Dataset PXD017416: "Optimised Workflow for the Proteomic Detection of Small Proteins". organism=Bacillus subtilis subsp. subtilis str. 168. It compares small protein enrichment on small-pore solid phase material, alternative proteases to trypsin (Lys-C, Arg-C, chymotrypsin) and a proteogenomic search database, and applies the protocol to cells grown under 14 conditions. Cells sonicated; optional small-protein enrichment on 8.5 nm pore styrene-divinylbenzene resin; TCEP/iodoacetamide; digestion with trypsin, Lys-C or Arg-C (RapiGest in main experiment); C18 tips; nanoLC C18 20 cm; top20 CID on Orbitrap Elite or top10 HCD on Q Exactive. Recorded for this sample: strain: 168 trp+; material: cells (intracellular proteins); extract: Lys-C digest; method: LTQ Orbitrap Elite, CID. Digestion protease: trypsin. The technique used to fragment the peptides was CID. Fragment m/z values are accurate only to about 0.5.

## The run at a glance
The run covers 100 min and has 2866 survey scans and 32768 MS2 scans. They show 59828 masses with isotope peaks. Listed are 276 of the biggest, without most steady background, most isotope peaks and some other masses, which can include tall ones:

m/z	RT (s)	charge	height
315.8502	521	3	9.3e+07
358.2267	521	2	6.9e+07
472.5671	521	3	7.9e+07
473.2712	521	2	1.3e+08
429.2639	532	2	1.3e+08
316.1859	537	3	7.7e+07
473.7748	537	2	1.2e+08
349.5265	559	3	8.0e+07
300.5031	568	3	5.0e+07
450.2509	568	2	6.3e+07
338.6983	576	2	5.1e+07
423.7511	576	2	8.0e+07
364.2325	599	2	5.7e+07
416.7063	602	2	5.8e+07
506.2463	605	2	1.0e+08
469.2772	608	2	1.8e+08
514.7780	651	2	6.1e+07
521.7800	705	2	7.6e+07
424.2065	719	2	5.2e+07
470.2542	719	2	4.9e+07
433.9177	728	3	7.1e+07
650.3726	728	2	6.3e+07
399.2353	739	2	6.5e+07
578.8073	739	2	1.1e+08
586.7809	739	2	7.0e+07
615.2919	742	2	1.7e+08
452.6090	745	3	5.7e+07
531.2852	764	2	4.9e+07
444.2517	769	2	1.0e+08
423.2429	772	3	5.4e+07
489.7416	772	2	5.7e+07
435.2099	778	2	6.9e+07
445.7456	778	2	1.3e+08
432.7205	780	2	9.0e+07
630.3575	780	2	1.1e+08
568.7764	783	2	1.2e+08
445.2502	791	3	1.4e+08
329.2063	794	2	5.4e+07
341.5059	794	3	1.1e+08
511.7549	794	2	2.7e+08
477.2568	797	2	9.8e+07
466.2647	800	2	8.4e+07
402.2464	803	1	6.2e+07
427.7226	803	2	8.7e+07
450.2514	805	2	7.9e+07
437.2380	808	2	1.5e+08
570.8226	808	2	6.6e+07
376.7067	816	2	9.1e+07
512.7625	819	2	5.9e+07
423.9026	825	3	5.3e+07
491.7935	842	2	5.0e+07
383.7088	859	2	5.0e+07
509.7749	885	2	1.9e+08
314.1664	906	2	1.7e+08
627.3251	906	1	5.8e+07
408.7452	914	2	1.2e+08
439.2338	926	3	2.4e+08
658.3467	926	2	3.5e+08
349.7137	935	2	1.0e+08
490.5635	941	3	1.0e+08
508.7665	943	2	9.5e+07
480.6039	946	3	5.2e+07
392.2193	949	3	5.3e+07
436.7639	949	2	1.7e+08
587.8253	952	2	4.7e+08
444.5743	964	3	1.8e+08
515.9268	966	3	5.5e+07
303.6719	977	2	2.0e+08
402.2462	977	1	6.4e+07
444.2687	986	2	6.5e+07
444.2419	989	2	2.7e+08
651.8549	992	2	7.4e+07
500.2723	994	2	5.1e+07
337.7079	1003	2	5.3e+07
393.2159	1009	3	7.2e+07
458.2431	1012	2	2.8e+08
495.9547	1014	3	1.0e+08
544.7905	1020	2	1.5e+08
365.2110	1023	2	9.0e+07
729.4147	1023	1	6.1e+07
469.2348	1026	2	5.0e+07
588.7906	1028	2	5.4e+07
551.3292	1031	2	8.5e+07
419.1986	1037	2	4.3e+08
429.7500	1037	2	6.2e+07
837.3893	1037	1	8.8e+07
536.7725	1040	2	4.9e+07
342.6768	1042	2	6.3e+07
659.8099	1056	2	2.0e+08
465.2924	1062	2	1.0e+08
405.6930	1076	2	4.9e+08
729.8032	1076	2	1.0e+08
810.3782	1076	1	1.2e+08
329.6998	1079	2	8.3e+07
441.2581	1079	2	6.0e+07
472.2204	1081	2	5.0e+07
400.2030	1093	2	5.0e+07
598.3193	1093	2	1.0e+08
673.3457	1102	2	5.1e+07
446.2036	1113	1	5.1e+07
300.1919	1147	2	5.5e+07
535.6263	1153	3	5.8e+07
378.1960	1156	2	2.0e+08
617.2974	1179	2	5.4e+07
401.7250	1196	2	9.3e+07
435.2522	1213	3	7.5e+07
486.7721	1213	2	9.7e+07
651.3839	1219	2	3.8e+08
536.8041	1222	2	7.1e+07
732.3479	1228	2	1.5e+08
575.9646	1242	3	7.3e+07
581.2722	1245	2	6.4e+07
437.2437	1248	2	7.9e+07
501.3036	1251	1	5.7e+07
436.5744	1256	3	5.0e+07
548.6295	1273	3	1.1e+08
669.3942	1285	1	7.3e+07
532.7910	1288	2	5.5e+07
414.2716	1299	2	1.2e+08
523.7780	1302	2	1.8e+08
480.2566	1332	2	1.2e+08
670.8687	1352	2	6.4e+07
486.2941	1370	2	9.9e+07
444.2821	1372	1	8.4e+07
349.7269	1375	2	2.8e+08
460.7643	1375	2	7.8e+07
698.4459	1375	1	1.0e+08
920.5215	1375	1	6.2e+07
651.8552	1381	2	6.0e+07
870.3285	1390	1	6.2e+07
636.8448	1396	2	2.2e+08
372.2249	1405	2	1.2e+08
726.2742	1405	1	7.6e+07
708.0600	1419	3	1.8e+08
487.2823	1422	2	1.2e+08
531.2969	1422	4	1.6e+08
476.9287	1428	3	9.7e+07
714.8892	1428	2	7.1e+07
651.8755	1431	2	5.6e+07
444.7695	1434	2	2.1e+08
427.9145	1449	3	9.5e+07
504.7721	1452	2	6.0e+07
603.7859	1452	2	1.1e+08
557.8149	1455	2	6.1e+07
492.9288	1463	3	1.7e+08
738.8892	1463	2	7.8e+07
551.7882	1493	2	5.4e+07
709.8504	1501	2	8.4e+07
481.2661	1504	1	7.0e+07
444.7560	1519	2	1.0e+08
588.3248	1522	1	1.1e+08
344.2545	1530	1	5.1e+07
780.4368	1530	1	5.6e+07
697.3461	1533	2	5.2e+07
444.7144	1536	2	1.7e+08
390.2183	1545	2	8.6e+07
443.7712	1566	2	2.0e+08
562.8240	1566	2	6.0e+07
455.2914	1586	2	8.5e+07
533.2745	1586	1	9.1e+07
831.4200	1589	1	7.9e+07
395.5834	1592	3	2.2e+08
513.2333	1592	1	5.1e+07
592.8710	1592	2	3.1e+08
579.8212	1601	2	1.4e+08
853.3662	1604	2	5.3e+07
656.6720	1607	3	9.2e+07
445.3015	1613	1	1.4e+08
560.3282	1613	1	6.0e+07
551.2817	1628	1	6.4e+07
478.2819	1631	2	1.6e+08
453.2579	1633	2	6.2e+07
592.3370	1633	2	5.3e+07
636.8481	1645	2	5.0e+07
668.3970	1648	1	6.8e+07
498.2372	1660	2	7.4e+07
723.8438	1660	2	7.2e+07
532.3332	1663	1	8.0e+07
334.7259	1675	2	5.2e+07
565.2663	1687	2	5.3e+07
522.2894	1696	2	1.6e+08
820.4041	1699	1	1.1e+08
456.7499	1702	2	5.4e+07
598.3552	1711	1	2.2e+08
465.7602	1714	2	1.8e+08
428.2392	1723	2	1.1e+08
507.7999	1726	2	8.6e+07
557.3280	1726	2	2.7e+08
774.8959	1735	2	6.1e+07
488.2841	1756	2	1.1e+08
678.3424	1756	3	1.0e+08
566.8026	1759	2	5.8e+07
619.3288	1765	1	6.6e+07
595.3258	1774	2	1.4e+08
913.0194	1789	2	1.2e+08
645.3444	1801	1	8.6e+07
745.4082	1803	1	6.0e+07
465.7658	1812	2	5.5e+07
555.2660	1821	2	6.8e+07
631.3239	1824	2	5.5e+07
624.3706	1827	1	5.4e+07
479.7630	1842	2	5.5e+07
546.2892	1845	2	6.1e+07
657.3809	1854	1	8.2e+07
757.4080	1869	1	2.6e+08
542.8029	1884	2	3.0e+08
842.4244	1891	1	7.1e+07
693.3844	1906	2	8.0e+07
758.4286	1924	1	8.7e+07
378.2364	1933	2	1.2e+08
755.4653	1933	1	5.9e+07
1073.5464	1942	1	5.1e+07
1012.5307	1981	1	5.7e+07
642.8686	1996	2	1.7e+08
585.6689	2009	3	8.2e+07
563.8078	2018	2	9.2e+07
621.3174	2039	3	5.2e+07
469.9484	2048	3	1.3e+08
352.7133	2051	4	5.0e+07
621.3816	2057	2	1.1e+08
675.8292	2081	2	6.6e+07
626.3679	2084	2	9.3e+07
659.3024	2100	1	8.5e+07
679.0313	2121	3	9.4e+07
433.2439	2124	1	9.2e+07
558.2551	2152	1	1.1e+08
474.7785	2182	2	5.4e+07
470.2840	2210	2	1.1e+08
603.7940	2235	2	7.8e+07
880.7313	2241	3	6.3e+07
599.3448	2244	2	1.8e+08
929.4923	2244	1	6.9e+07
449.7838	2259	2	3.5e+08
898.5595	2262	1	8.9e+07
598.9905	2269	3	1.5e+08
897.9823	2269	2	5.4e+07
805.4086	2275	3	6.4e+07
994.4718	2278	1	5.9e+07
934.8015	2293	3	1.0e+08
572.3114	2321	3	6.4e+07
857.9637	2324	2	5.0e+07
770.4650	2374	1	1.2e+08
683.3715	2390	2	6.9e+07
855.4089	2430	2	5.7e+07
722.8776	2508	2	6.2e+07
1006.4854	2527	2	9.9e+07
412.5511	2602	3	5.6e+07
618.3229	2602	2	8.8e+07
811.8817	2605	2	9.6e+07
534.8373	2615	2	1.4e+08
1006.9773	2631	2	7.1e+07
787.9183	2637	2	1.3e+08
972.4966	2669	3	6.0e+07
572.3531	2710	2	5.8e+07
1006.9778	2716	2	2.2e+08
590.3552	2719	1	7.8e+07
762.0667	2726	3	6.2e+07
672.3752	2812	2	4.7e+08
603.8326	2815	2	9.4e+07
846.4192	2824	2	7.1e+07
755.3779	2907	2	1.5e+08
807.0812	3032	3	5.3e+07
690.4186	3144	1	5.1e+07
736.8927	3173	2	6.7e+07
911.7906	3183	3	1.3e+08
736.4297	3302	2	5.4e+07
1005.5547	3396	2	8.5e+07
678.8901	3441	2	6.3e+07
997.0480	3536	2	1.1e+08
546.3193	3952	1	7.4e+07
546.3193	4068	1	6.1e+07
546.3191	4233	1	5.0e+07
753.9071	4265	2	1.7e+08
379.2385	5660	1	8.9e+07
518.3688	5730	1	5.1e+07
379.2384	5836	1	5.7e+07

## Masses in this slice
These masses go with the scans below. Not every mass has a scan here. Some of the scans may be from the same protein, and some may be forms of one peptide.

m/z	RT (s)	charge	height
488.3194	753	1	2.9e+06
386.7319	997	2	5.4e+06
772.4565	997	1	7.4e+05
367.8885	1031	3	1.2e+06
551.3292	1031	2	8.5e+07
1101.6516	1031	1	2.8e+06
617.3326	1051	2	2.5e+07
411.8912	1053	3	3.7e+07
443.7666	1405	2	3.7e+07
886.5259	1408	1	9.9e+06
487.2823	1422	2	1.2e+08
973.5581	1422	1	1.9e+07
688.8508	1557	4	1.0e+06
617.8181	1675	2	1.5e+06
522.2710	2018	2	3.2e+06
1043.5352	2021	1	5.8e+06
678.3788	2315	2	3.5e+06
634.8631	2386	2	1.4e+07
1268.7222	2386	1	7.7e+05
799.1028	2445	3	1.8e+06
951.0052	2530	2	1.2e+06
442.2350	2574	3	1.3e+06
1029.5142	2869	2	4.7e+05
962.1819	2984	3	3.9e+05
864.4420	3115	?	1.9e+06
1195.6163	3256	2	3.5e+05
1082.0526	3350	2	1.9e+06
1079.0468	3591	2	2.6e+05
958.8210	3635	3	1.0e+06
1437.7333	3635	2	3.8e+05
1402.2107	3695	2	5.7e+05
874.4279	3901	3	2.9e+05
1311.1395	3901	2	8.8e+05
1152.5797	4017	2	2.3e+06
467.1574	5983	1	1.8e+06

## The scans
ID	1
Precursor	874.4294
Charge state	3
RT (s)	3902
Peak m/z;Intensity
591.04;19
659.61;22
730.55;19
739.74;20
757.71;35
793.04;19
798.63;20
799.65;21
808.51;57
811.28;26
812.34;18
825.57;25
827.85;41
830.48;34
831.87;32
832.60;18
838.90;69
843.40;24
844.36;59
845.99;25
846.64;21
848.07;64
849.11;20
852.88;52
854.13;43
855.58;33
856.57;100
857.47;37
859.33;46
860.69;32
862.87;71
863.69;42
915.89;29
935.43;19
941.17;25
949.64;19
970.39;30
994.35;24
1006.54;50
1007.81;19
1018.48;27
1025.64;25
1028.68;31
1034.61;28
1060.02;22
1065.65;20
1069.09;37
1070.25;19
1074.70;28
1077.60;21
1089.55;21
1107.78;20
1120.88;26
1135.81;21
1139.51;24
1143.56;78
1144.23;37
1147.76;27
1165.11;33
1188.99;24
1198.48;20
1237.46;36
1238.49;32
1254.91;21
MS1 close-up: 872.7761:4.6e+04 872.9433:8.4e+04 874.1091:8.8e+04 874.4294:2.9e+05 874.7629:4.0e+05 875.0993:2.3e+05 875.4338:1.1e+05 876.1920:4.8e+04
Peptide: AVEQAELNGLNDFLTGPNAIAFSTE
Posterior probability: 90%
Fragment assignments: 808.51 is b15++, 855.58 is b8+, 949.64 is y9+, 1006.54 is y10+, 1025.64 is b10+, 1034.61 is b20++, 1089.55 is y11-H2O+, 1107.78 is y11+, 1139.51 is b11+, 1143.56 is b22++, 1254.91 is b12+

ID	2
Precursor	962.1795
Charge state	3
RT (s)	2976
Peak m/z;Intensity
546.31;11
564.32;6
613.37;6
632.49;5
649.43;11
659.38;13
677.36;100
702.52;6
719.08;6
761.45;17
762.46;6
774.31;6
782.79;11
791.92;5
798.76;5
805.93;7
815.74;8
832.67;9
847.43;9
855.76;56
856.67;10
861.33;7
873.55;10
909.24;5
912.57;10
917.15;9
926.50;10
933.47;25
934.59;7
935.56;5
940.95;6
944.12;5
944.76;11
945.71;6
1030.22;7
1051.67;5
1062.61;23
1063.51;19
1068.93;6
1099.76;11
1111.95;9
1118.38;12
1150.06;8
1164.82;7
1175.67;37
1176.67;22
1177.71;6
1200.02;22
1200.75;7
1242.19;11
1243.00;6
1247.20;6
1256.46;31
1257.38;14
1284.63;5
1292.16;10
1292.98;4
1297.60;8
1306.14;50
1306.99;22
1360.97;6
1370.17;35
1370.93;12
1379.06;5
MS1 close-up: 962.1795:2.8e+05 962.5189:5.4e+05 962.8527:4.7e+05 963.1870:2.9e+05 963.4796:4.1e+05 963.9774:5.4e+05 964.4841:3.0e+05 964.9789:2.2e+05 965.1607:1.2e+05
Peptide: VFNREDGDELPPGVNQLVRVYIVQK
Posterior probability: 90%
Fragment assignments: 632.49 is y5-H2O+, 761.45 is b6+, 762.46 is b6+ M+1, 855.76 is y15++, 933.47 is b8+, 934.59 is b8+ M+1, 1062.61 is b9+ or y19++, 1068.93 is b19++, 1099.76 is y9-H2O+, 1118.38 is b20++, 1175.67 is b10+, 1176.67 is b10+ M+1, 1200.02 is b21++, 1256.46 is b22++, 1306.14 is b23++, 1370.17 is b24++

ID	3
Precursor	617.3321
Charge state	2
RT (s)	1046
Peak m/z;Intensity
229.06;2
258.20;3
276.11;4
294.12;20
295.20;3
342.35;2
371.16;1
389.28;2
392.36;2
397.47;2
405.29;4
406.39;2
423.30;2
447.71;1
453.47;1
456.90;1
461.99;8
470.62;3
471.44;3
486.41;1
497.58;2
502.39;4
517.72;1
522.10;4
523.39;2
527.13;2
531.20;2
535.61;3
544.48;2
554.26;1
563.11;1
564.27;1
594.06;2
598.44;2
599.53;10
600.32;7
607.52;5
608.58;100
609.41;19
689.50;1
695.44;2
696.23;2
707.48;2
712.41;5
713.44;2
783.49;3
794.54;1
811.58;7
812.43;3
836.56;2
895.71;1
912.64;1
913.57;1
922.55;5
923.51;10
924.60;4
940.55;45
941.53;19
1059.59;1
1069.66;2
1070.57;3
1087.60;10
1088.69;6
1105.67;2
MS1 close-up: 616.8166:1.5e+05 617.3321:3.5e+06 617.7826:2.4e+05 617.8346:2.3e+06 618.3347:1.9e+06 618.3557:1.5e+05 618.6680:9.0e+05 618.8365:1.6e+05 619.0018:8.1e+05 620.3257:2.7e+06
Peptide: QLREANVEFK
Posterior probability: 99%
Fragment assignments: 276.11 is y2-H2O+, 294.12 is y2+, 405.29 is y3-H2O+, 406.39 is y3-H2O+ M+1, 423.30 is y3+, 598.44 is b5+, 608.58 is prec-H2O++, 707.48 is y6+, 712.41 is b6+, 713.44 is b6+ M+1, 783.49 is a7+, 811.58 is b7+, 812.43 is b7+ M+1, 836.56 is y7+, 922.55 is b8-H2O+, 923.51 is b8-NH3+, 924.60 is b8-NH3+ M+1, 940.55 is b8+, 941.53 is b8+ M+1, 1069.66 is b9-H2O+, 1070.57 is b9-NH3+, 1087.60 is b9+

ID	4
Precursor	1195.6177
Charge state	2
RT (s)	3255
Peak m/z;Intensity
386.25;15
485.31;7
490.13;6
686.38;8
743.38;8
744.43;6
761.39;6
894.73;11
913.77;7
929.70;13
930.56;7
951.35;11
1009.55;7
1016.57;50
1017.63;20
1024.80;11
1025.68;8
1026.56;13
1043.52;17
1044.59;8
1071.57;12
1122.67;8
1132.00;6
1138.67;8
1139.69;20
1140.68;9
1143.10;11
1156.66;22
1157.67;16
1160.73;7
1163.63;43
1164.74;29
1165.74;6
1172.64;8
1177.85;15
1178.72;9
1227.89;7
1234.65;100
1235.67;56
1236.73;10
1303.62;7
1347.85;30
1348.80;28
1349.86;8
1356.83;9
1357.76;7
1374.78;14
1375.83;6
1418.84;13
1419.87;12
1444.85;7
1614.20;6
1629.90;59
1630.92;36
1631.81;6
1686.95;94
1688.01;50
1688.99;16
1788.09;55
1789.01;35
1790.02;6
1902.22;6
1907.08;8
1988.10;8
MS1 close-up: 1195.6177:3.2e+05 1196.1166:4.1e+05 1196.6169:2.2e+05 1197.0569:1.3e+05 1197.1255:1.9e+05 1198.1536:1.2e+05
Peptide: LNDFLTGPNAIAFSTEDVVAPAK
Posterior probability: 99%
Fragment assignments: 386.25 is y4+, 485.31 is y5+, 686.38 is b6-H2O+, 743.38 is b7-H2O+, 761.39 is b7+, 894.73 is y18++, 929.70 is y9+, 930.56 is y9+ M+1, 951.35 is y19++, 1016.57 is y10+, 1017.63 is y10+ M+1, 1024.80 is y20++, 1026.56 is b10-NH3+, 1043.52 is b10+, 1044.59 is b10+ M+1, 1138.67 is b11-H2O+, 1156.66 is b11+, 1157.67 is b11+ M+1, 1163.63 is y11+, 1164.74 is y11+ M+1, 1227.89 is b12+, 1234.65 is y12+, 1235.67 is y12+ M+1, 1347.85 is y13+, 1348.80 is y13+ M+1, 1356.83 is b13-H2O+, 1374.78 is b13+, 1375.83 is b13+ M+1, 1418.84 is y14+, 1419.87 is y14+ M+1, 1444.85 is b14-NH3+, 1629.90 is y16+, 1630.92 is y16+ M+1, 1686.95 is y17+, 1688.01 is y17+ M+1, 1788.09 is y18+, 1789.01 is y18+ M+1, 1988.10 is b19-NH3+

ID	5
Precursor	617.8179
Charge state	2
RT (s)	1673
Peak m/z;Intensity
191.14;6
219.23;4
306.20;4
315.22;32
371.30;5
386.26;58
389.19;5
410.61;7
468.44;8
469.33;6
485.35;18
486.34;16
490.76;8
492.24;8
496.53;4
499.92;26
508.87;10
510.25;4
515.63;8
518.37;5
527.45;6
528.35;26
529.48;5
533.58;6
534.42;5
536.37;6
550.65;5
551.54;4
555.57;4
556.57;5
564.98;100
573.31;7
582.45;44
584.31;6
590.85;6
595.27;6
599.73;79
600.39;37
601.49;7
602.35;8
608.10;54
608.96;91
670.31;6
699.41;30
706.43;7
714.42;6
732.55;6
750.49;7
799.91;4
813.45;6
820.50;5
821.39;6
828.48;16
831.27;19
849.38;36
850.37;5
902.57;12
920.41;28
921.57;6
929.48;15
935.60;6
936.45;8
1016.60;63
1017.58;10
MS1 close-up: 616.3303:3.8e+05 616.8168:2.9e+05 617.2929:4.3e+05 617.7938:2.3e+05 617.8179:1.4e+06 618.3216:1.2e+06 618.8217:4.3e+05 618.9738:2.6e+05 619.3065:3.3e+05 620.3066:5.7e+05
Compared with scan 4, the neutral mass is about 1155.60 Da lighter. The peaks in common include scan 4's y4+, y5+, y9+ and y10+. Shifted by that mass: scan 4's b13+ to 219.23 (b2+ here).
Peptide: AFSTEDVVAPAK
Posterior probability: 99%
Fragment assignments: 191.14 is a2+, 219.23 is b2+, 306.20 is b3+, 315.22 is y3+, 386.26 is y4+, 389.19 is b4-H2O+, 485.35 is y5+, 499.92 is y10-H2O++, 508.87 is y10++, 518.37 is b5-H2O+, 536.37 is b5+, 582.45 is y11++, 584.31 is y6+, 608.96 is prec-H2O++, 699.41 is y7+, 750.49 is b7+, 821.39 is a8+, 828.48 is y8+, 831.27 is b8-H2O+, 849.38 is b8+, 850.37 is b8+ M+1, 902.57 is b9-H2O+, 920.41 is b9+, 921.57 is b9+ M+1, 929.48 is y9+, 1016.60 is y10+

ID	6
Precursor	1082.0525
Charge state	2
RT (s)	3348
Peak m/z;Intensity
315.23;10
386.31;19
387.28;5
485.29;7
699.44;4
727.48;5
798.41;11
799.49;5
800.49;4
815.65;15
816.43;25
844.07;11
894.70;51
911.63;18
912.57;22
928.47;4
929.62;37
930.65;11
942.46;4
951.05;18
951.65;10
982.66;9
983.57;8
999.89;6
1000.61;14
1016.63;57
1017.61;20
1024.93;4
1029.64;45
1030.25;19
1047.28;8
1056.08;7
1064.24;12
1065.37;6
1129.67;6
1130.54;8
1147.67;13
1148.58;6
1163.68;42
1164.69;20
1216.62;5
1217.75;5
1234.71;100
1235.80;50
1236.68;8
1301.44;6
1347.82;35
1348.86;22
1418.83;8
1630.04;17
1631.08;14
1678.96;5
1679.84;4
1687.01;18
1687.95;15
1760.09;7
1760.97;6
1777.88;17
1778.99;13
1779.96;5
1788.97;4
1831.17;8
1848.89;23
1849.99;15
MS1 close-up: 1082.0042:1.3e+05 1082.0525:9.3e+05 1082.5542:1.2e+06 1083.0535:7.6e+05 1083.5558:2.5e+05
Relative to scan 4, the neutral mass is about 227.13 Da lighter. The peaks in common include that scan's y12+, y13+, y14+, y16+, y17+, y18++, y19++ and y20++. Moved by the same mass: scan 4's b10+ to 816.43 (b8+ here), b12+ to 1000.61 (b10+ here), b13+ to 1147.67 (b11+ here).
Peptide: DFLTGPNAIAFSTEDVVAPAK
Posterior probability: 99%
Fragment assignments: 315.23 is y3+, 386.31 is y4+, 387.28 is y4+ M+1, 485.29 is y5+, 699.44 is y7+, 727.48 is b7-H2O+, 798.41 is b8-H2O+, 815.65 is y16++, 816.43 is b8+, 844.07 is y17++, 894.70 is y18++, 911.63 is b9-H2O+ or y9-H2O+, 912.57 is b9-NH3+ or y9-NH3+, 929.62 is y9+, 930.65 is y9+ M+1, 951.05 is y19++, 982.66 is b10-H2O+, 1000.61 is b10+, 1016.63 is y10+, 1017.61 is y10+ M+1, 1024.93 is y20++, 1129.67 is b11-H2O+, 1130.54 is b11-NH3+, 1147.67 is b11+, 1148.58 is b11+ M+1, 1163.68 is y11+, 1164.69 is y11+ M+1, 1234.71 is y12+, 1235.80 is y12+ M+1, 1347.82 is y13+, 1348.86 is y13+ M+1, 1418.83 is y14+, 1630.04 is y16+, 1631.08 is y16+ M+1, 1678.96 is b16+, 1679.84 is b16+ M+1, 1687.01 is y17+, 1687.95 is y17+ M+1, 1760.09 is b17-H2O+, 1777.88 is b17+, 1778.99 is b17+ M+1, 1848.89 is b18+, 1849.99 is b18+ M+1

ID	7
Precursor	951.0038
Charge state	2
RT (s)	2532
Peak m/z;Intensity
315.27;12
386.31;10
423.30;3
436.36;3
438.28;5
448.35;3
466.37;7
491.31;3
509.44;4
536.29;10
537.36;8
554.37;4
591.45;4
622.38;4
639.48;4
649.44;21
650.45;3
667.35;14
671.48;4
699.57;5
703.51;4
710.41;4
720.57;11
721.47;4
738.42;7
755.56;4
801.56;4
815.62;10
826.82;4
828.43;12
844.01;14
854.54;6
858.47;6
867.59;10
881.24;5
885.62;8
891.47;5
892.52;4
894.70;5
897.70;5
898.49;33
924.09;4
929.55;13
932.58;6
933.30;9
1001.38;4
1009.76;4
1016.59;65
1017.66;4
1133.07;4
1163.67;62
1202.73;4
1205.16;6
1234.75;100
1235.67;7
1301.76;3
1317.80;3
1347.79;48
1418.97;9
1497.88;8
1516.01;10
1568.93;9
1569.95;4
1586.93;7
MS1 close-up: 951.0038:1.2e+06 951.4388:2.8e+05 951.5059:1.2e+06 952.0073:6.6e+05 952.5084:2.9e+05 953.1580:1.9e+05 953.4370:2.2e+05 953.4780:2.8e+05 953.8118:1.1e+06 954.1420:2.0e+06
Relative to scan 6, the neutral mass is about 262.10 Da lighter. The peaks in common include that scan's y10+, y11+, y12+, y13+, y14+, y16++, y17++ and y18++. Shifted by that mass: scan 6's b8+ to 554.37 (b6+ here), b10+ to 738.42 (b8+ here), b11+ to 885.62 (b9+ here), b17+ to 1516.01 (b15+ here), b18+ to 1586.93 (b16+ here).
Peptide: LTGPNAIAFSTEDVVAPAK
Posterior probability: 99%
Fragment assignments: 315.27 is y3+, 386.31 is y4+, 466.37 is b5-NH3+, 536.29 is b6-H2O+, 554.37 is b6+, 639.48 is a7+, 649.44 is b7-H2O+, 667.35 is b7+, 699.57 is y7+, 720.57 is b8-H2O+, 738.42 is b8+, 815.62 is y16++, 828.43 is y8+, 844.01 is y17++, 867.59 is b9-H2O+, 885.62 is b9+, 894.70 is y18++, 929.55 is y9+, 1016.59 is y10+, 1017.66 is y10+ M+1, 1163.67 is y11+, 1202.73 is b12+, 1234.75 is y12+, 1235.67 is y12+ M+1, 1317.80 is b13+, 1347.79 is y13+, 1418.97 is y14+, 1497.88 is b15-H2O+, 1516.01 is b15+, 1568.93 is b16-H2O+, 1586.93 is b16+

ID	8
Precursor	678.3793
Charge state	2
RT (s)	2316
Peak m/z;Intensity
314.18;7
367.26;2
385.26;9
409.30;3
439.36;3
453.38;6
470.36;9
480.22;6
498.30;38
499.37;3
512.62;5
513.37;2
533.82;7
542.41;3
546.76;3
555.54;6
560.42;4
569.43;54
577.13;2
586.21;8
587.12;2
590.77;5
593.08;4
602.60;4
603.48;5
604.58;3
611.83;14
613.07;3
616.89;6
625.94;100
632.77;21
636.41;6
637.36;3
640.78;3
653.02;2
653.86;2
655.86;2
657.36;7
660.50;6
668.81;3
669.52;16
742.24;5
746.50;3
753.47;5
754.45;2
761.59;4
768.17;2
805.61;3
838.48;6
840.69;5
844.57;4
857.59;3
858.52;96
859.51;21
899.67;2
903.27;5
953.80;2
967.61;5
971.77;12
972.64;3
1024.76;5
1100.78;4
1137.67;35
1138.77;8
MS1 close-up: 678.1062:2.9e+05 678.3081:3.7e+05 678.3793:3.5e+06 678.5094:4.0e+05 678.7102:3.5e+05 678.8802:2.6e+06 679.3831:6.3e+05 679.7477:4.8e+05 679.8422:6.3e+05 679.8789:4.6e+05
Peptide: ALAELPSREGLLS
Posterior probability: 99%
Fragment assignments: 367.26 is b4-H2O+, 385.26 is b4+, 470.36 is a5+, 498.30 is b5+, 499.37 is b5+ M+1, 569.43 is b11++, 625.94 is b12++, 657.36 is y6-NH3+, 669.52 is prec-H2O++, 838.48 is b8+, 858.52 is y8+, 859.51 is y8+ M+1, 967.61 is b9+, 971.77 is y9+, 972.64 is y9+ M+1, 1137.67 is b11+, 1138.77 is b11+ M+1

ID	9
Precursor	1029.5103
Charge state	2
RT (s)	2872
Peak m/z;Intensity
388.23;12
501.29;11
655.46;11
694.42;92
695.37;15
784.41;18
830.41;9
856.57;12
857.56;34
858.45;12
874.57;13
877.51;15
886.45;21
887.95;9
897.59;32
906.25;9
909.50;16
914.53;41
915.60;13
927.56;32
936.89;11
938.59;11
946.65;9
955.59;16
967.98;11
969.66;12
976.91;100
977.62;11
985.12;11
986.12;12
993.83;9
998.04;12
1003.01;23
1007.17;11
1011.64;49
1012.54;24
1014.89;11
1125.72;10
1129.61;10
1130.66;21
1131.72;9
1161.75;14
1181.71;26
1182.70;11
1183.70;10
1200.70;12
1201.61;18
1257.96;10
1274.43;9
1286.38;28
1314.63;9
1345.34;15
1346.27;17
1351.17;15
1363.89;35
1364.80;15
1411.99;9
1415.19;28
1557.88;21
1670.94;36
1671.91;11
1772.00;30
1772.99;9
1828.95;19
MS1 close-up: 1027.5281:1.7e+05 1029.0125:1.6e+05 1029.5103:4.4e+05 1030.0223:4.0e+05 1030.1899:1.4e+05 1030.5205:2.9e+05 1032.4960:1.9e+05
Peptide: RAVEQAELNGLNDFLTGPN
Posterior probability: 99%
Fragment assignments: 388.23 is y4+, 501.29 is y5+, 655.46 is b6+, 784.41 is b7+, 877.51 is y8+, 897.59 is b8+, 1011.64 is b9+, 1012.54 is b9+ M+1, 1161.75 is y11+, 1181.71 is b11+, 1182.70 is b11+ M+1, 1557.88 is b14+, 1670.94 is b15+, 1671.91 is b15+ M+1, 1772.00 is b16+, 1772.99 is b16+ M+1, 1828.95 is b17+

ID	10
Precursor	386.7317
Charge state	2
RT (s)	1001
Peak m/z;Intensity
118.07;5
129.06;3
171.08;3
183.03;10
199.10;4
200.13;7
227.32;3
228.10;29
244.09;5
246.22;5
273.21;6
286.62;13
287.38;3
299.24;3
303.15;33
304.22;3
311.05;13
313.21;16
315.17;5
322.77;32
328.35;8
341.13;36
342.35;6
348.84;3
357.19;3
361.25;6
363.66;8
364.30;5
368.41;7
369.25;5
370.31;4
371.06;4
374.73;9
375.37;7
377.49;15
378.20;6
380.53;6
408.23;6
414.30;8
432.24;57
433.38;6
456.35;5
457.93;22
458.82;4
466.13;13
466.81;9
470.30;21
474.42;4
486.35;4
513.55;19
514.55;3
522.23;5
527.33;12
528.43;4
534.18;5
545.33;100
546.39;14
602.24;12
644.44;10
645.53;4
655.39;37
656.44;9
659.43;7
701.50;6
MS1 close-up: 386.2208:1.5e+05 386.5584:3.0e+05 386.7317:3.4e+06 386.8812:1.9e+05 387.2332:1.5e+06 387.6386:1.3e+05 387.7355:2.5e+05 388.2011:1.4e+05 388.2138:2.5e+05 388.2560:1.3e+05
Peptide: AGVIEGKV
Posterior probability: 99%
Fragment assignments: 118.07 is y1+, 129.06 is b2+, 200.13 is a3+, 228.10 is b3+, 246.22 is y2+, 303.15 is y3+, 313.21 is a4+, 322.77 is y6++, 341.13 is b4+, 414.30 is y4-H2O+, 432.24 is y4+, 433.38 is y4+ M+1, 470.30 is b5+, 527.33 is b6+, 528.43 is b6+ M+1, 545.33 is y5+, 546.39 is y5+ M+1, 644.44 is y6+, 645.53 is y6+ M+1, 655.39 is b7+, 656.44 is b7+ M+1, 701.50 is y7+

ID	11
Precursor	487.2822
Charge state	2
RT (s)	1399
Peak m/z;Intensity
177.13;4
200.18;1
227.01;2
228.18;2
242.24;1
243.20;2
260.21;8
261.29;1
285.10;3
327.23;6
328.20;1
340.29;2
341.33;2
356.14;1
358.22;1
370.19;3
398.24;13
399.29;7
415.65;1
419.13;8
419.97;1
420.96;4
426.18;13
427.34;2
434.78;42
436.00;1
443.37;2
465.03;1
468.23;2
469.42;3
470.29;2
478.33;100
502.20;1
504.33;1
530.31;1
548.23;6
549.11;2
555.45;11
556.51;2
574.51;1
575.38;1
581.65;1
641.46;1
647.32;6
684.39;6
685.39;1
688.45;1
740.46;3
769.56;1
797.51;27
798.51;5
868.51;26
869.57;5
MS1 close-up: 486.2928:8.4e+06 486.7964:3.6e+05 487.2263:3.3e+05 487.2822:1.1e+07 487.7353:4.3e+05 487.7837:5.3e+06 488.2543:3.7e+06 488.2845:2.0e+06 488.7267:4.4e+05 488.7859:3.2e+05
Peptide: KVVVEEIAS
Posterior probability: 99%
Fragment assignments: 177.13 is y2+, 228.18 is b2+, 327.23 is b3+, 398.24 is a4+, 419.13 is y4+, 419.97 is y4+ M+1, 426.18 is b4+, 427.34 is b4+ M+1, 434.78 is b8++, 478.33 is prec-H2O++, 548.23 is y5+, 549.11 is y5+ M+1, 555.45 is b5+, 556.51 is b5+ M+1, 647.32 is y6+, 684.39 is b6+, 685.39 is b6+ M+1, 797.51 is b7+, 798.51 is b7+ M+1, 868.51 is b8+, 869.57 is b8+ M+1

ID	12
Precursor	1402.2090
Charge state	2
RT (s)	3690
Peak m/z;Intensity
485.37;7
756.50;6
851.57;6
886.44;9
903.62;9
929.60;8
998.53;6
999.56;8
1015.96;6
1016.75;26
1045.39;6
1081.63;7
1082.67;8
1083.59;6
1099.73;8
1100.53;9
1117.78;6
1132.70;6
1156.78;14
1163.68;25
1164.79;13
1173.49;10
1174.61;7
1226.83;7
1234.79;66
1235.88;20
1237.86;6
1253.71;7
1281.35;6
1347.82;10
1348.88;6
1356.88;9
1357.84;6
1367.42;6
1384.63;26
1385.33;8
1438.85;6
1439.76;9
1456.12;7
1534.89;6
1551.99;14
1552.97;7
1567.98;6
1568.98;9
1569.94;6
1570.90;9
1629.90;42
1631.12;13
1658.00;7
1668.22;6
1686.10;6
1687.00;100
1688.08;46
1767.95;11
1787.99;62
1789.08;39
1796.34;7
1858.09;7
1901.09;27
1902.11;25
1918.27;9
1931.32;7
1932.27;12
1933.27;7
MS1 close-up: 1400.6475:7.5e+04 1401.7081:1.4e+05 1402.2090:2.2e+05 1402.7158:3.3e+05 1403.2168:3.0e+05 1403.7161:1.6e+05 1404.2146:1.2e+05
Relative to scan 4, the neutral mass is about 413.18 Da heavier. Recurring here: scan 4's y5+, y9+, y11+, y12+, y13+, y16+, y17+ and y18+.
Peptide: ELNGLNDFLTGPNAIAFSTEDVVAPAK
Posterior probability: 99%
Fragment assignments: 485.37 is y5+, 756.50 is b7+, 886.44 is b8-NH3+, 903.62 is b8+, 929.60 is y9+, 1016.75 is y10+ or b9+, 1099.73 is b10-H2O+, 1100.53 is b10-NH3+, 1117.78 is b10+, 1156.78 is b11-H2O+, 1163.68 is y11+, 1164.79 is y11+ M+1, 1234.79 is y12+, 1235.88 is y12+ M+1, 1253.71 is b12-H2O+, 1281.35 is y25++, 1347.82 is y13+, 1348.88 is y13+ M+1, 1438.85 is b14-H2O+, 1439.76 is b14-NH3+, 1551.99 is b15-H2O+, 1629.90 is y16+, 1687.00 is y17+, 1688.08 is y17+ M+1, 1787.99 is y18+, 1789.08 is y18+ M+1, 1858.09 is b18-NH3+, 1901.09 is y19+, 1902.11 is y19+ M+1

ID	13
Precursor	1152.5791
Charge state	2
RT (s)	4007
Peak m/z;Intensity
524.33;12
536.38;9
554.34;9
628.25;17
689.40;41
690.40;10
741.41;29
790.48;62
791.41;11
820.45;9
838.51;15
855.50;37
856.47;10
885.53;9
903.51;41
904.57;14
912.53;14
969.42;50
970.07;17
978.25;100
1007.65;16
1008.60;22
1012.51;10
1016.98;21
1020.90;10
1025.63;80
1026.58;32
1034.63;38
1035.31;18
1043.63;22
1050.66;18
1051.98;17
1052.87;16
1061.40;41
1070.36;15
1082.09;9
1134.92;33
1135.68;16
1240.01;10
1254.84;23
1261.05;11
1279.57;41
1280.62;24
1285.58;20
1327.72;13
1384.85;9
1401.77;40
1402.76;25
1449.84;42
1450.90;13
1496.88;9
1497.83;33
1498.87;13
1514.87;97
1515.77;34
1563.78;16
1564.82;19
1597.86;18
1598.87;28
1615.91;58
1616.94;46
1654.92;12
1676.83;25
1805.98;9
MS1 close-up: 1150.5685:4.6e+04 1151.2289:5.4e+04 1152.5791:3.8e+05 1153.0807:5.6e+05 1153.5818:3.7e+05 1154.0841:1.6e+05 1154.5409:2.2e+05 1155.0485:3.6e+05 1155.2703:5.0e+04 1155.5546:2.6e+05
Compared with scan 1, this peptide measures about 317.12 Da lighter. Recurring here: that scan's b8+ and b10+. Shifted by that mass: that scan's y10+ to 689.40 (y7+ here), y11+ to 790.48 (y8+ here).
Peptide: AVEQAELNGLNDFLTGPNAIAF
Posterior probability: 90%
Fragment assignments: 628.25 is b6+, 689.40 is y7+, 690.40 is y7+ M+1, 741.41 is b7+, 790.48 is y8+, 791.41 is y8+ M+1, 838.51 is b8-NH3+, 855.50 is b8+, 856.47 is b8+ M+1, 885.53 is y9-H2O+, 903.51 is y9+, 904.57 is y9+ M+1, 912.53 is b9+, 1007.65 is b10-H2O+, 1008.60 is b10-NH3+, 1025.63 is b10+, 1026.58 is b10+ M+1, 1050.66 is y10+, 1279.57 is y12+, 1280.62 is y12+ M+1, 1401.77 is b13+, 1402.76 is b13+ M+1, 1449.84 is y14+, 1450.90 is y14+ M+1, 1496.88 is b14-H2O+, 1497.83 is b14-NH3+, 1498.87 is b14-NH3+ M+1, 1514.87 is b14+, 1515.77 is b14+ M+1, 1563.78 is y15+, 1597.86 is b15-H2O+, 1598.87 is b15-NH3+, 1615.91 is b15+, 1616.94 is b15+ M+1, 1654.92 is b16-H2O+, 1676.83 is y16+, 1805.98 is y17+

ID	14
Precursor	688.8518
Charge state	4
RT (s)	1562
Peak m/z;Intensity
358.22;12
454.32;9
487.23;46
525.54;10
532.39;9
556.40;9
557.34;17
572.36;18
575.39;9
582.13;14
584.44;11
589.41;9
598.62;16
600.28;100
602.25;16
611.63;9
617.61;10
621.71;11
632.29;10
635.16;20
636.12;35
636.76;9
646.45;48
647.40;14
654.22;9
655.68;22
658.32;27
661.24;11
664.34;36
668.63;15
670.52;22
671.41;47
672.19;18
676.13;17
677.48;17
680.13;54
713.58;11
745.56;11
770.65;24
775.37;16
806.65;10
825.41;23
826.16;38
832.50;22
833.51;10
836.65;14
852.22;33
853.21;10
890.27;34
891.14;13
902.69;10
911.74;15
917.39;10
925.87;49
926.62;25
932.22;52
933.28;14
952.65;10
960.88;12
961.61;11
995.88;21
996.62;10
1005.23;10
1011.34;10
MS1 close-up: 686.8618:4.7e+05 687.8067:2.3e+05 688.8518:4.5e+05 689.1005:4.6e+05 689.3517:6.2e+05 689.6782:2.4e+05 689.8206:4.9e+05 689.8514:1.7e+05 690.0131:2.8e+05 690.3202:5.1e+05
Peptide: FVRSNQGTC(cam)YNQRPIVSVGDEVVK
Posterior probability: 99%
Fragment assignments: 572.36 is y5-NH3+, 589.41 is y5+, 646.45 is y6+, 647.40 is y6+ M+1, 664.34 is b11++, 713.58 is y13++, 745.56 is y7+, 770.65 is y14++, 806.65 is b13++, 832.50 is y8+, 833.51 is y8+ M+1, 852.22 is y15++, 890.27 is b8+, 891.14 is b8+ M+1, 911.74 is b15++, 932.22 is y16++, 1011.34 is y18++

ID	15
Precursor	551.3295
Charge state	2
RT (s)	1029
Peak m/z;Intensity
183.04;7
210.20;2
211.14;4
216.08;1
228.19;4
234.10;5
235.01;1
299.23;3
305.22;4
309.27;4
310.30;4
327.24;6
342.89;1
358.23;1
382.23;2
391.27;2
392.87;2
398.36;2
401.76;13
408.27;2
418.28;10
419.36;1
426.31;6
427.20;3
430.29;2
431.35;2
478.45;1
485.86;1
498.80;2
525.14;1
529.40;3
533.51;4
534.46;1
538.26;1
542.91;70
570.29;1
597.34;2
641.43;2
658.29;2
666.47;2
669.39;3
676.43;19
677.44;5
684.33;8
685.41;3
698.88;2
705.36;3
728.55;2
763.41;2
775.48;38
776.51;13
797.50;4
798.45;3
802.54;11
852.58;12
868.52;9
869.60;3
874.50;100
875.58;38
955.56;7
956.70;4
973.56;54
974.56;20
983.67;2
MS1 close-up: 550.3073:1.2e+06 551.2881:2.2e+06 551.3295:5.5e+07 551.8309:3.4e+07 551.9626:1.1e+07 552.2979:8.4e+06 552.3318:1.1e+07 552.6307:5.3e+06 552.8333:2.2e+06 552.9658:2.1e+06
Relative to scan 11, this peptide measures about 128.09 Da heavier. The peaks in common include that scan's b2+, b3+, b4+, b6+, b7+ and b8+. Shifted by that mass: scan 11's y2+ to 305.22 (y3+ here), y5+ to 676.43 (y6+ here), y6+ to 775.48 (y7+ here).
Peptide: KVVVEEIASK
Posterior probability: 99%
Fragment assignments: 210.20 is b2-H2O+, 211.14 is b2-NH3+, 228.19 is b2+, 234.10 is y2+, 299.23 is a3+, 305.22 is y3+, 309.27 is b3-H2O+, 327.24 is b3+, 418.28 is y4+, 419.36 is y4+ M+1, 426.31 is b4+, 427.20 is b4+ M+1, 529.40 is y5-H2O+, 658.29 is y6-H2O+, 666.47 is b6-H2O+, 676.43 is y6+, 677.44 is y6+ M+1, 684.33 is b6+, 685.41 is b6+ M+1, 775.48 is y7+, 776.51 is y7+ M+1, 797.50 is b7+, 868.52 is b8+, 869.60 is b8+ M+1, 874.50 is y8+, 875.58 is y8+ M+1, 973.56 is y9+, 974.56 is y9+ M+1

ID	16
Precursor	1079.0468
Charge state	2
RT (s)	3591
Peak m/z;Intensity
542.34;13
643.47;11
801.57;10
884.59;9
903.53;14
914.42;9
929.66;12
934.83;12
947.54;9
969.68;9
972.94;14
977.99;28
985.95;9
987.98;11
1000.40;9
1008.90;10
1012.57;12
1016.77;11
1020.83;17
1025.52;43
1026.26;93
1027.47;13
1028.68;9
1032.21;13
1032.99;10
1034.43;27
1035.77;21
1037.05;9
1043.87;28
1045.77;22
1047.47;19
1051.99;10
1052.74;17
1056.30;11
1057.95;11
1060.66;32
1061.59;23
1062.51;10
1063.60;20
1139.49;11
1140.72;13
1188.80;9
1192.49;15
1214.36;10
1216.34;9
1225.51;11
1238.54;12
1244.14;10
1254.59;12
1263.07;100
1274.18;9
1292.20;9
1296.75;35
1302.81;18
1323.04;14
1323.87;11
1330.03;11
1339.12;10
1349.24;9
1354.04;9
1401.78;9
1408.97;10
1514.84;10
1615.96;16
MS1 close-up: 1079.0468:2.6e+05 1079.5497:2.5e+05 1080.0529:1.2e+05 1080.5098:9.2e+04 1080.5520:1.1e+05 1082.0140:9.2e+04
Relative to scan 13, this peptide measures about 147.06 Da lighter. Recurring here: that scan's b10+, b13+, b14+ and b15+. Shifted by that mass: that scan's y7+ to 542.34 (y6+ here), y8+ to 643.47 (y7+ here), y10+ to 903.53 (y9+ here), y14+ to 1302.81 (y13+ here).
Peptide: AVEQAELNGLNDFLTGPNAIA
Posterior probability: 90%
Fragment assignments: 542.34 is y6+, 643.47 is y7+, 884.59 is a9+, 903.53 is y9+, 1025.52 is b10+, 1139.49 is b11+, 1254.59 is b12+, 1302.81 is y13+, 1401.78 is b13+, 1514.84 is b14+, 1615.96 is b15+

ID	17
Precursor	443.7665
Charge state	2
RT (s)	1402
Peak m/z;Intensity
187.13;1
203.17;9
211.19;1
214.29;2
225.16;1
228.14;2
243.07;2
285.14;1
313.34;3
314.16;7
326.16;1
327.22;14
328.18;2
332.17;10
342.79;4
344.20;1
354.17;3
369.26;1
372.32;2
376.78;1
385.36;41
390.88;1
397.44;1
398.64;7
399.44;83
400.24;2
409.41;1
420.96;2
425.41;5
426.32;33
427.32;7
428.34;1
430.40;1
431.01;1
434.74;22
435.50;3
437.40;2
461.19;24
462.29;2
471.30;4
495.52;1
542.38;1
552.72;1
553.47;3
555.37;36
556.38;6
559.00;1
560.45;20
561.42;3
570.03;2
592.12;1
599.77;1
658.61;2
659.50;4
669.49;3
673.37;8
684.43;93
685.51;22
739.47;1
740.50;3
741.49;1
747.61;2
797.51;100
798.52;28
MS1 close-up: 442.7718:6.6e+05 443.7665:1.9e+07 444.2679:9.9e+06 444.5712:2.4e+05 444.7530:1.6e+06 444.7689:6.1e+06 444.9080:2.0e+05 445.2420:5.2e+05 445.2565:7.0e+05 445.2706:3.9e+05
Relative to scan 11, the neutral mass is about 87.03 Da lighter. The peaks in common include that scan's b3+, b4+, b5+, b6+ and b7+. Moved by the same mass: scan 11's y4+ to 332.17 (y3+ here), y5+ to 461.19 (y4+ here), y6+ to 560.45 (y5+ here).
Peptide: KVVVEEIA
Posterior probability: 99%
Fragment assignments: 203.17 is y2+, 314.16 is y3-H2O+, 327.22 is b3+, 332.17 is y3+, 399.44 is b7++, 426.32 is b4+, 427.32 is b4+ M+1, 434.74 is prec-H2O++, 461.19 is y4+, 462.29 is y4+ M+1, 555.37 is b5+, 556.38 is b5+ M+1, 560.45 is y5+, 561.42 is y5+ M+1, 659.50 is y6+, 684.43 is b6+, 685.51 is b6+ M+1, 740.50 is y7-H2O+, 741.49 is y7-H2O+ M+1, 797.51 is b7+, 798.52 is b7+ M+1

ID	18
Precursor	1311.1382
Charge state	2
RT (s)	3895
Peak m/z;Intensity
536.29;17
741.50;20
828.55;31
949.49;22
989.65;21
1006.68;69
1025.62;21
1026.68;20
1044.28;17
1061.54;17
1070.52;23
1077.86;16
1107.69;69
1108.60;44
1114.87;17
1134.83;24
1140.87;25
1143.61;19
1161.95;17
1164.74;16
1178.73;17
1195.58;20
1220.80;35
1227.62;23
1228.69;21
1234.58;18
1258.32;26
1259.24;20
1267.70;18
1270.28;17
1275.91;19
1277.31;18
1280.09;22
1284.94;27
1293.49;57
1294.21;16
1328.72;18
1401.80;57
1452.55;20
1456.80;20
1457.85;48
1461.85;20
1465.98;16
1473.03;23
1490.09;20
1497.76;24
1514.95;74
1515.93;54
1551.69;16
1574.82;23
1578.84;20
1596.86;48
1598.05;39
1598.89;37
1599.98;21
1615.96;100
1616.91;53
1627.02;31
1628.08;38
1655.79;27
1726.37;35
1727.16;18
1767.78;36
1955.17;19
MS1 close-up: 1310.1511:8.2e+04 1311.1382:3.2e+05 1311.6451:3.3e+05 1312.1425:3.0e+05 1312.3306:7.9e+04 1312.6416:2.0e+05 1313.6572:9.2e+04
Same neutral mass as scan 1, in a different charge state and at about the same time. The peaks in common include that scan's b10+, y9+, y10+ and y11+.
Peptide: AVEQAELNGLNDFLTGPNAIAFSTE
Posterior probability: 90%
Fragment assignments: 536.29 is y5-H2O+, 741.50 is b7+, 949.49 is y9+, 989.65 is y10-NH3+, 1006.68 is y10+, 1025.62 is b10+, 1107.69 is y11+, 1108.60 is y11+ M+1, 1220.80 is y12+, 1401.80 is b13+, 1514.95 is b14+, 1515.93 is b14+ M+1, 1578.84 is y15-H2O+, 1596.86 is y15+, 1598.05 is y15+ M+1, 1615.96 is b15+, 1616.91 is b15+ M+1, 1955.17 is b19+

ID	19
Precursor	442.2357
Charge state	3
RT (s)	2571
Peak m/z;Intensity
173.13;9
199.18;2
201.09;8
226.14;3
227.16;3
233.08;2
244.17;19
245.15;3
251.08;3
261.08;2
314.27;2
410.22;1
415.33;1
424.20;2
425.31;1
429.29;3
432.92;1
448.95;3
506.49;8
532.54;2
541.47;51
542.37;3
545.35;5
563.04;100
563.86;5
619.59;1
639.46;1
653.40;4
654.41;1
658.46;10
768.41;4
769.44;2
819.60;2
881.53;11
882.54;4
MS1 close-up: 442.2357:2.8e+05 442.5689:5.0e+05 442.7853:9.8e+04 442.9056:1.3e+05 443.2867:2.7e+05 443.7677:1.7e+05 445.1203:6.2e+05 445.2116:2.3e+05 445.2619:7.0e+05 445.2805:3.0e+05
Peptide: SLLDSRFFDPK
Posterior probability: 99%
Fragment assignments: 173.13 is a2+, 201.09 is b2+, 226.14 is y2-H2O+, 227.16 is y2-NH3+, 244.17 is y2+, 314.27 is b3+, 429.29 is b4+, 448.95 is y7++, 506.49 is y8++, 541.47 is b9++, 563.04 is y9++, 653.40 is y5+

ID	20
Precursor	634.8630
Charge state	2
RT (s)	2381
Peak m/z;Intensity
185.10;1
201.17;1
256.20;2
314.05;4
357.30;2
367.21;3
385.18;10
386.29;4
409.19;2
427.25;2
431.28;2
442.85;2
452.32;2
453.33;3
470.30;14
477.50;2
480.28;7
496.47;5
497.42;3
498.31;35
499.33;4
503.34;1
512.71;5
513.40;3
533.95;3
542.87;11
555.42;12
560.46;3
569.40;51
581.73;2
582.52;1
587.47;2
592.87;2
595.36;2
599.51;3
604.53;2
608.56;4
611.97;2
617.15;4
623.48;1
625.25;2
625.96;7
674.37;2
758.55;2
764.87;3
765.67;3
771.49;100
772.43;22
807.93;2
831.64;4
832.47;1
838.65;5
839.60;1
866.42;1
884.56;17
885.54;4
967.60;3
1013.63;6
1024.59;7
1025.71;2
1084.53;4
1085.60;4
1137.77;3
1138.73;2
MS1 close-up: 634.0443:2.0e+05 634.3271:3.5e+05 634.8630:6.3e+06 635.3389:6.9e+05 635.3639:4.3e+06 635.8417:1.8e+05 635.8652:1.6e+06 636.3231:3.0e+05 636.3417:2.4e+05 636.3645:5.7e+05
Against scan 8, this peptide measures about 87.03 Da lighter. Recurring here: scan 8's b4+, b5+, b8+, b9+ and b11+. Moved by the same mass: that scan's y8+ to 771.49 (y7+ here), y9+ to 884.56 (y8+ here).
Peptide: ALAELPSREGLL
Posterior probability: 99%
Fragment assignments: 256.20 is b3+, 367.21 is b4-H2O+, 385.18 is b4+, 431.28 is y4+, 442.85 is y8++, 470.30 is a5+, 480.28 is b5-H2O+, 498.31 is b5+, 499.33 is b5+ M+1, 542.87 is y10++, 569.40 is b11++ or y5-H2O+, 595.36 is b6+, 599.51 is y11++, 625.96 is prec-H2O++, 771.49 is y7+, 772.43 is y7+ M+1, 838.65 is b8+, 839.60 is b8+ M+1, 884.56 is y8+, 885.54 is y8+ M+1, 967.60 is b9+, 1013.63 is y9+, 1024.59 is b10+, 1025.71 is b10+ M+1, 1137.77 is b11+, 1138.73 is b11+ M+1

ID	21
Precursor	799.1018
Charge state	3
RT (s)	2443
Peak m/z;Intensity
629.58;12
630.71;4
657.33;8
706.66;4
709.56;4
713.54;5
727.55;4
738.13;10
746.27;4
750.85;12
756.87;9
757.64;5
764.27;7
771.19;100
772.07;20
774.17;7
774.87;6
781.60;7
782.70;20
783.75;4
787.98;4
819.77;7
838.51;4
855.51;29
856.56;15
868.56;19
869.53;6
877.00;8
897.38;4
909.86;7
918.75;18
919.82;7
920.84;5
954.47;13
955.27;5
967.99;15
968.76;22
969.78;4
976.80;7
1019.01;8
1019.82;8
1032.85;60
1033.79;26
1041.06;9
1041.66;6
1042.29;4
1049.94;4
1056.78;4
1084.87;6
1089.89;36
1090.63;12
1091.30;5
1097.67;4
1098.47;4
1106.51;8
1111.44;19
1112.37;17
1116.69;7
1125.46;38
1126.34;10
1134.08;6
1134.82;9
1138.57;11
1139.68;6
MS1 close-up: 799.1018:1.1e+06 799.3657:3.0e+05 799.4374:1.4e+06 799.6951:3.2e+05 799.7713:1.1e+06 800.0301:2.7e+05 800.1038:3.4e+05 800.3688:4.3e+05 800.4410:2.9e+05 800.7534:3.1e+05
Peptide: ALLEIYERLRPGEPPTVENAK
Posterior probability: 99%
Fragment assignments: 629.58 is b10++, 657.33 is y17+++, 771.19 is b13++, 782.70 is y14++, 855.51 is y8+, 856.56 is y8+ M+1, 918.75 is b16++, 967.99 is b17++, 1032.85 is b18++, 1041.66 is y10+, 1089.89 is b19++, 1106.51 is y19++, 1125.46 is b20++, 1138.57 is y11+, 1139.68 is y11+ M+1

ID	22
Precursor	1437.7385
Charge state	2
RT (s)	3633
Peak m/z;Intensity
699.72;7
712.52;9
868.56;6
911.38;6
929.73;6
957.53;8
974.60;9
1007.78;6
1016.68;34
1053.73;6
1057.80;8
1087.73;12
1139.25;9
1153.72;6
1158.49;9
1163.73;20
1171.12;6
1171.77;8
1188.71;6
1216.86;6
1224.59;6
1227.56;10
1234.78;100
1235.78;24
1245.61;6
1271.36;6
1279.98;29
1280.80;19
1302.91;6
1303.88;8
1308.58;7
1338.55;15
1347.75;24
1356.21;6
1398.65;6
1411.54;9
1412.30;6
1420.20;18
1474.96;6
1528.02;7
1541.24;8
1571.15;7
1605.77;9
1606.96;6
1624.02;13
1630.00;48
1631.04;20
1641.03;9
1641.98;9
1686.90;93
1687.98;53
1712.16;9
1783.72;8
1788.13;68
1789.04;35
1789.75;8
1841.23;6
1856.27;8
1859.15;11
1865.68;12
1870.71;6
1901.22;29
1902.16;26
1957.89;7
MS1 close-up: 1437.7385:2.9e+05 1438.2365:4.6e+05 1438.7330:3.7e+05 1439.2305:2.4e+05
Against scan 12, this peptide measures about 71.06 Da heavier. Recurring here: that scan's y9+, y11+, y12+, y13+, y16+, y17+, y18+ and y19+. Shifted by that mass: that scan's b8+ to 974.60 (b9+ here), b10+ to 1188.71 (b11+ here).
Peptide: AELNGLNDFLTGPNAIAFSTEDVVAPAK
Posterior probability: 99%
Fragment assignments: 699.72 is y7+, 712.52 is b7+, 929.73 is y9+, 957.53 is b9-NH3+, 974.60 is b9+, 1016.68 is y10+, 1087.73 is b10+, 1139.25 is y22++, 1163.73 is y11+, 1171.77 is b11-NH3+, 1188.71 is b11+, 1216.86 is y12-H2O+, 1234.78 is y12+, 1235.78 is y12+ M+1, 1245.61 is b12+, 1347.75 is y13+, 1528.02 is b15+, 1624.02 is b16-NH3+, 1630.00 is y16+, 1631.04 is y16+ M+1, 1641.03 is b16+, 1641.98 is b16+ M+1, 1686.90 is y17+, 1687.98 is y17+ M+1, 1712.16 is b17+, 1788.13 is y18+, 1789.04 is y18+ M+1, 1859.15 is b18+, 1901.22 is y19+, 1902.16 is y19+ M+1

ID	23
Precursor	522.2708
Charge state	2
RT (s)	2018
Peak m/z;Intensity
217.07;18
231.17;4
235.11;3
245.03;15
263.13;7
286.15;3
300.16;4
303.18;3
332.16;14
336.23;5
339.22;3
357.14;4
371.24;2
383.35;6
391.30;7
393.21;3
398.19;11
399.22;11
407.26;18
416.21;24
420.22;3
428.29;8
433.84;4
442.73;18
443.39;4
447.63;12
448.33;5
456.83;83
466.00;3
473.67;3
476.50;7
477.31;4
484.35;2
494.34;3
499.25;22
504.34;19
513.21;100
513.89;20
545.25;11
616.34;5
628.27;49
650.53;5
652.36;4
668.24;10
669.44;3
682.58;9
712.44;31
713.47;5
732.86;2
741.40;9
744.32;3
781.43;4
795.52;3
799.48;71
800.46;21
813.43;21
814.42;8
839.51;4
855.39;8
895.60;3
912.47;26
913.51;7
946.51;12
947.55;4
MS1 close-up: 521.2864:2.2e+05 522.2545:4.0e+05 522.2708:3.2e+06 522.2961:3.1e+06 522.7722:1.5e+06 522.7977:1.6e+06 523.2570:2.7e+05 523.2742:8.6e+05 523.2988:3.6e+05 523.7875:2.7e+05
Compared with scan 13, the neutral mass is about 1260.62 Da lighter. The peaks in common include that scan's b6+, b7+, b8+ and b9+. Moved by the same mass: that scan's y15+ to 303.18 (y3+ here), y16+ to 416.21 (y4+ here), y17+ to 545.25 (y5+ here).
Peptide: AVEQAELNGL
Posterior probability: 99%
Fragment assignments: 286.15 is y3-NH3+, 300.16 is b3+, 303.18 is y3+, 398.19 is y4-H2O+, 416.21 is y4+, 428.29 is b4+, 499.25 is b5+, 513.21 is prec-H2O++, 545.25 is y5+, 616.34 is y6+, 628.27 is b6+, 741.40 is b7+, 744.32 is y7+, 855.39 is b8+, 912.47 is b9+, 913.51 is b9+ M+1

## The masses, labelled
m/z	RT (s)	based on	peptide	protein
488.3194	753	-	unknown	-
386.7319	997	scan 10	AGVIEGKV	rplJ
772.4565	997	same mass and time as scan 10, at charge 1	AGVIEGKV	rplJ
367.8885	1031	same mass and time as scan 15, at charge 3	KVVVEEIASK	rplJ
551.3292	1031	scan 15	KVVVEEIASK	rplJ
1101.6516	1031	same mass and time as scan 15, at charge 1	KVVVEEIASK	rplJ
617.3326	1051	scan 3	QLREANVEFK	rplJ
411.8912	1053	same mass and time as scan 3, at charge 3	QLREANVEFK	rplJ
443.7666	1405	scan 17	KVVVEEIA	rplJ
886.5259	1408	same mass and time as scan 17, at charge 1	KVVVEEIA	rplJ
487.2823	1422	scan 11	KVVVEEIAS	rplJ
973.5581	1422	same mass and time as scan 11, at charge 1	KVVVEEIAS	rplJ
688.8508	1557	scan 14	FVRSNQGTC(cam)YNQRPIVSVGDEVVK	rpoB
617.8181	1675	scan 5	AFSTEDVVAPAK	rplJ
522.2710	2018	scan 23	AVEQAELNGL	rplJ
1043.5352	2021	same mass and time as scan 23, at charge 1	AVEQAELNGL	rplJ
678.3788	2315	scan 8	ALAELPSREGLLS	rplJ
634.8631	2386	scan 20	ALAELPSREGLL	rplJ
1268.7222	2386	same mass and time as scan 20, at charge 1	ALAELPSREGLL	rplJ
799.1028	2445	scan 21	ALLEIYERLRPGEPPTVENAK	rpoB
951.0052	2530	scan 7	LTGPNAIAFSTEDVVAPAK	rplJ
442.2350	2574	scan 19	SLLDSRFFDPK	rpoB
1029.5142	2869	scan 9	RAVEQAELNGLNDFLTGPN	rplJ
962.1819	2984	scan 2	VFNREDGDELPPGVNQLVRVYIVQK	rpoB
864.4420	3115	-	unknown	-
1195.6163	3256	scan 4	LNDFLTGPNAIAFSTEDVVAPAK	rplJ
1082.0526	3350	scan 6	DFLTGPNAIAFSTEDVVAPAK	rplJ
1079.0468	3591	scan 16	AVEQAELNGLNDFLTGPNAIA	rplJ
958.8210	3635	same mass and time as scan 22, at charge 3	AELNGLNDFLTGPNAIAFSTEDVVAPAK	rplJ
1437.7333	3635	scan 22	AELNGLNDFLTGPNAIAFSTEDVVAPAK	rplJ
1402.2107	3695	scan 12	ELNGLNDFLTGPNAIAFSTEDVVAPAK	rplJ
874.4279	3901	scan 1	AVEQAELNGLNDFLTGPNAIAFSTE	rplJ
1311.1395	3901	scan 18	AVEQAELNGLNDFLTGPNAIAFSTE	rplJ
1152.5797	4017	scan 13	AVEQAELNGLNDFLTGPNAIAF	rplJ
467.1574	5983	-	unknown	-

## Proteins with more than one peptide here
- Scans 1, 3, 4, 5, 6, 7, 8, 9, 10, 11, 12, 13, 15, 16, 17, 18, 20, 22 and 23: 18 peptides of Large ribosomal subunit protein uL10 (rplJ, P42923). These scans cover residues 9-18, 44-53, 62-94, 110-117 and 125-137 of its 166 residues.
- Scans 2, 14, 19 and 21: 4 peptides of DNA-directed RNA polymerase subunit beta (rpoB, P37870). These scans cover residues 232-263, 715-738 and 892-916 of its 1193 residues.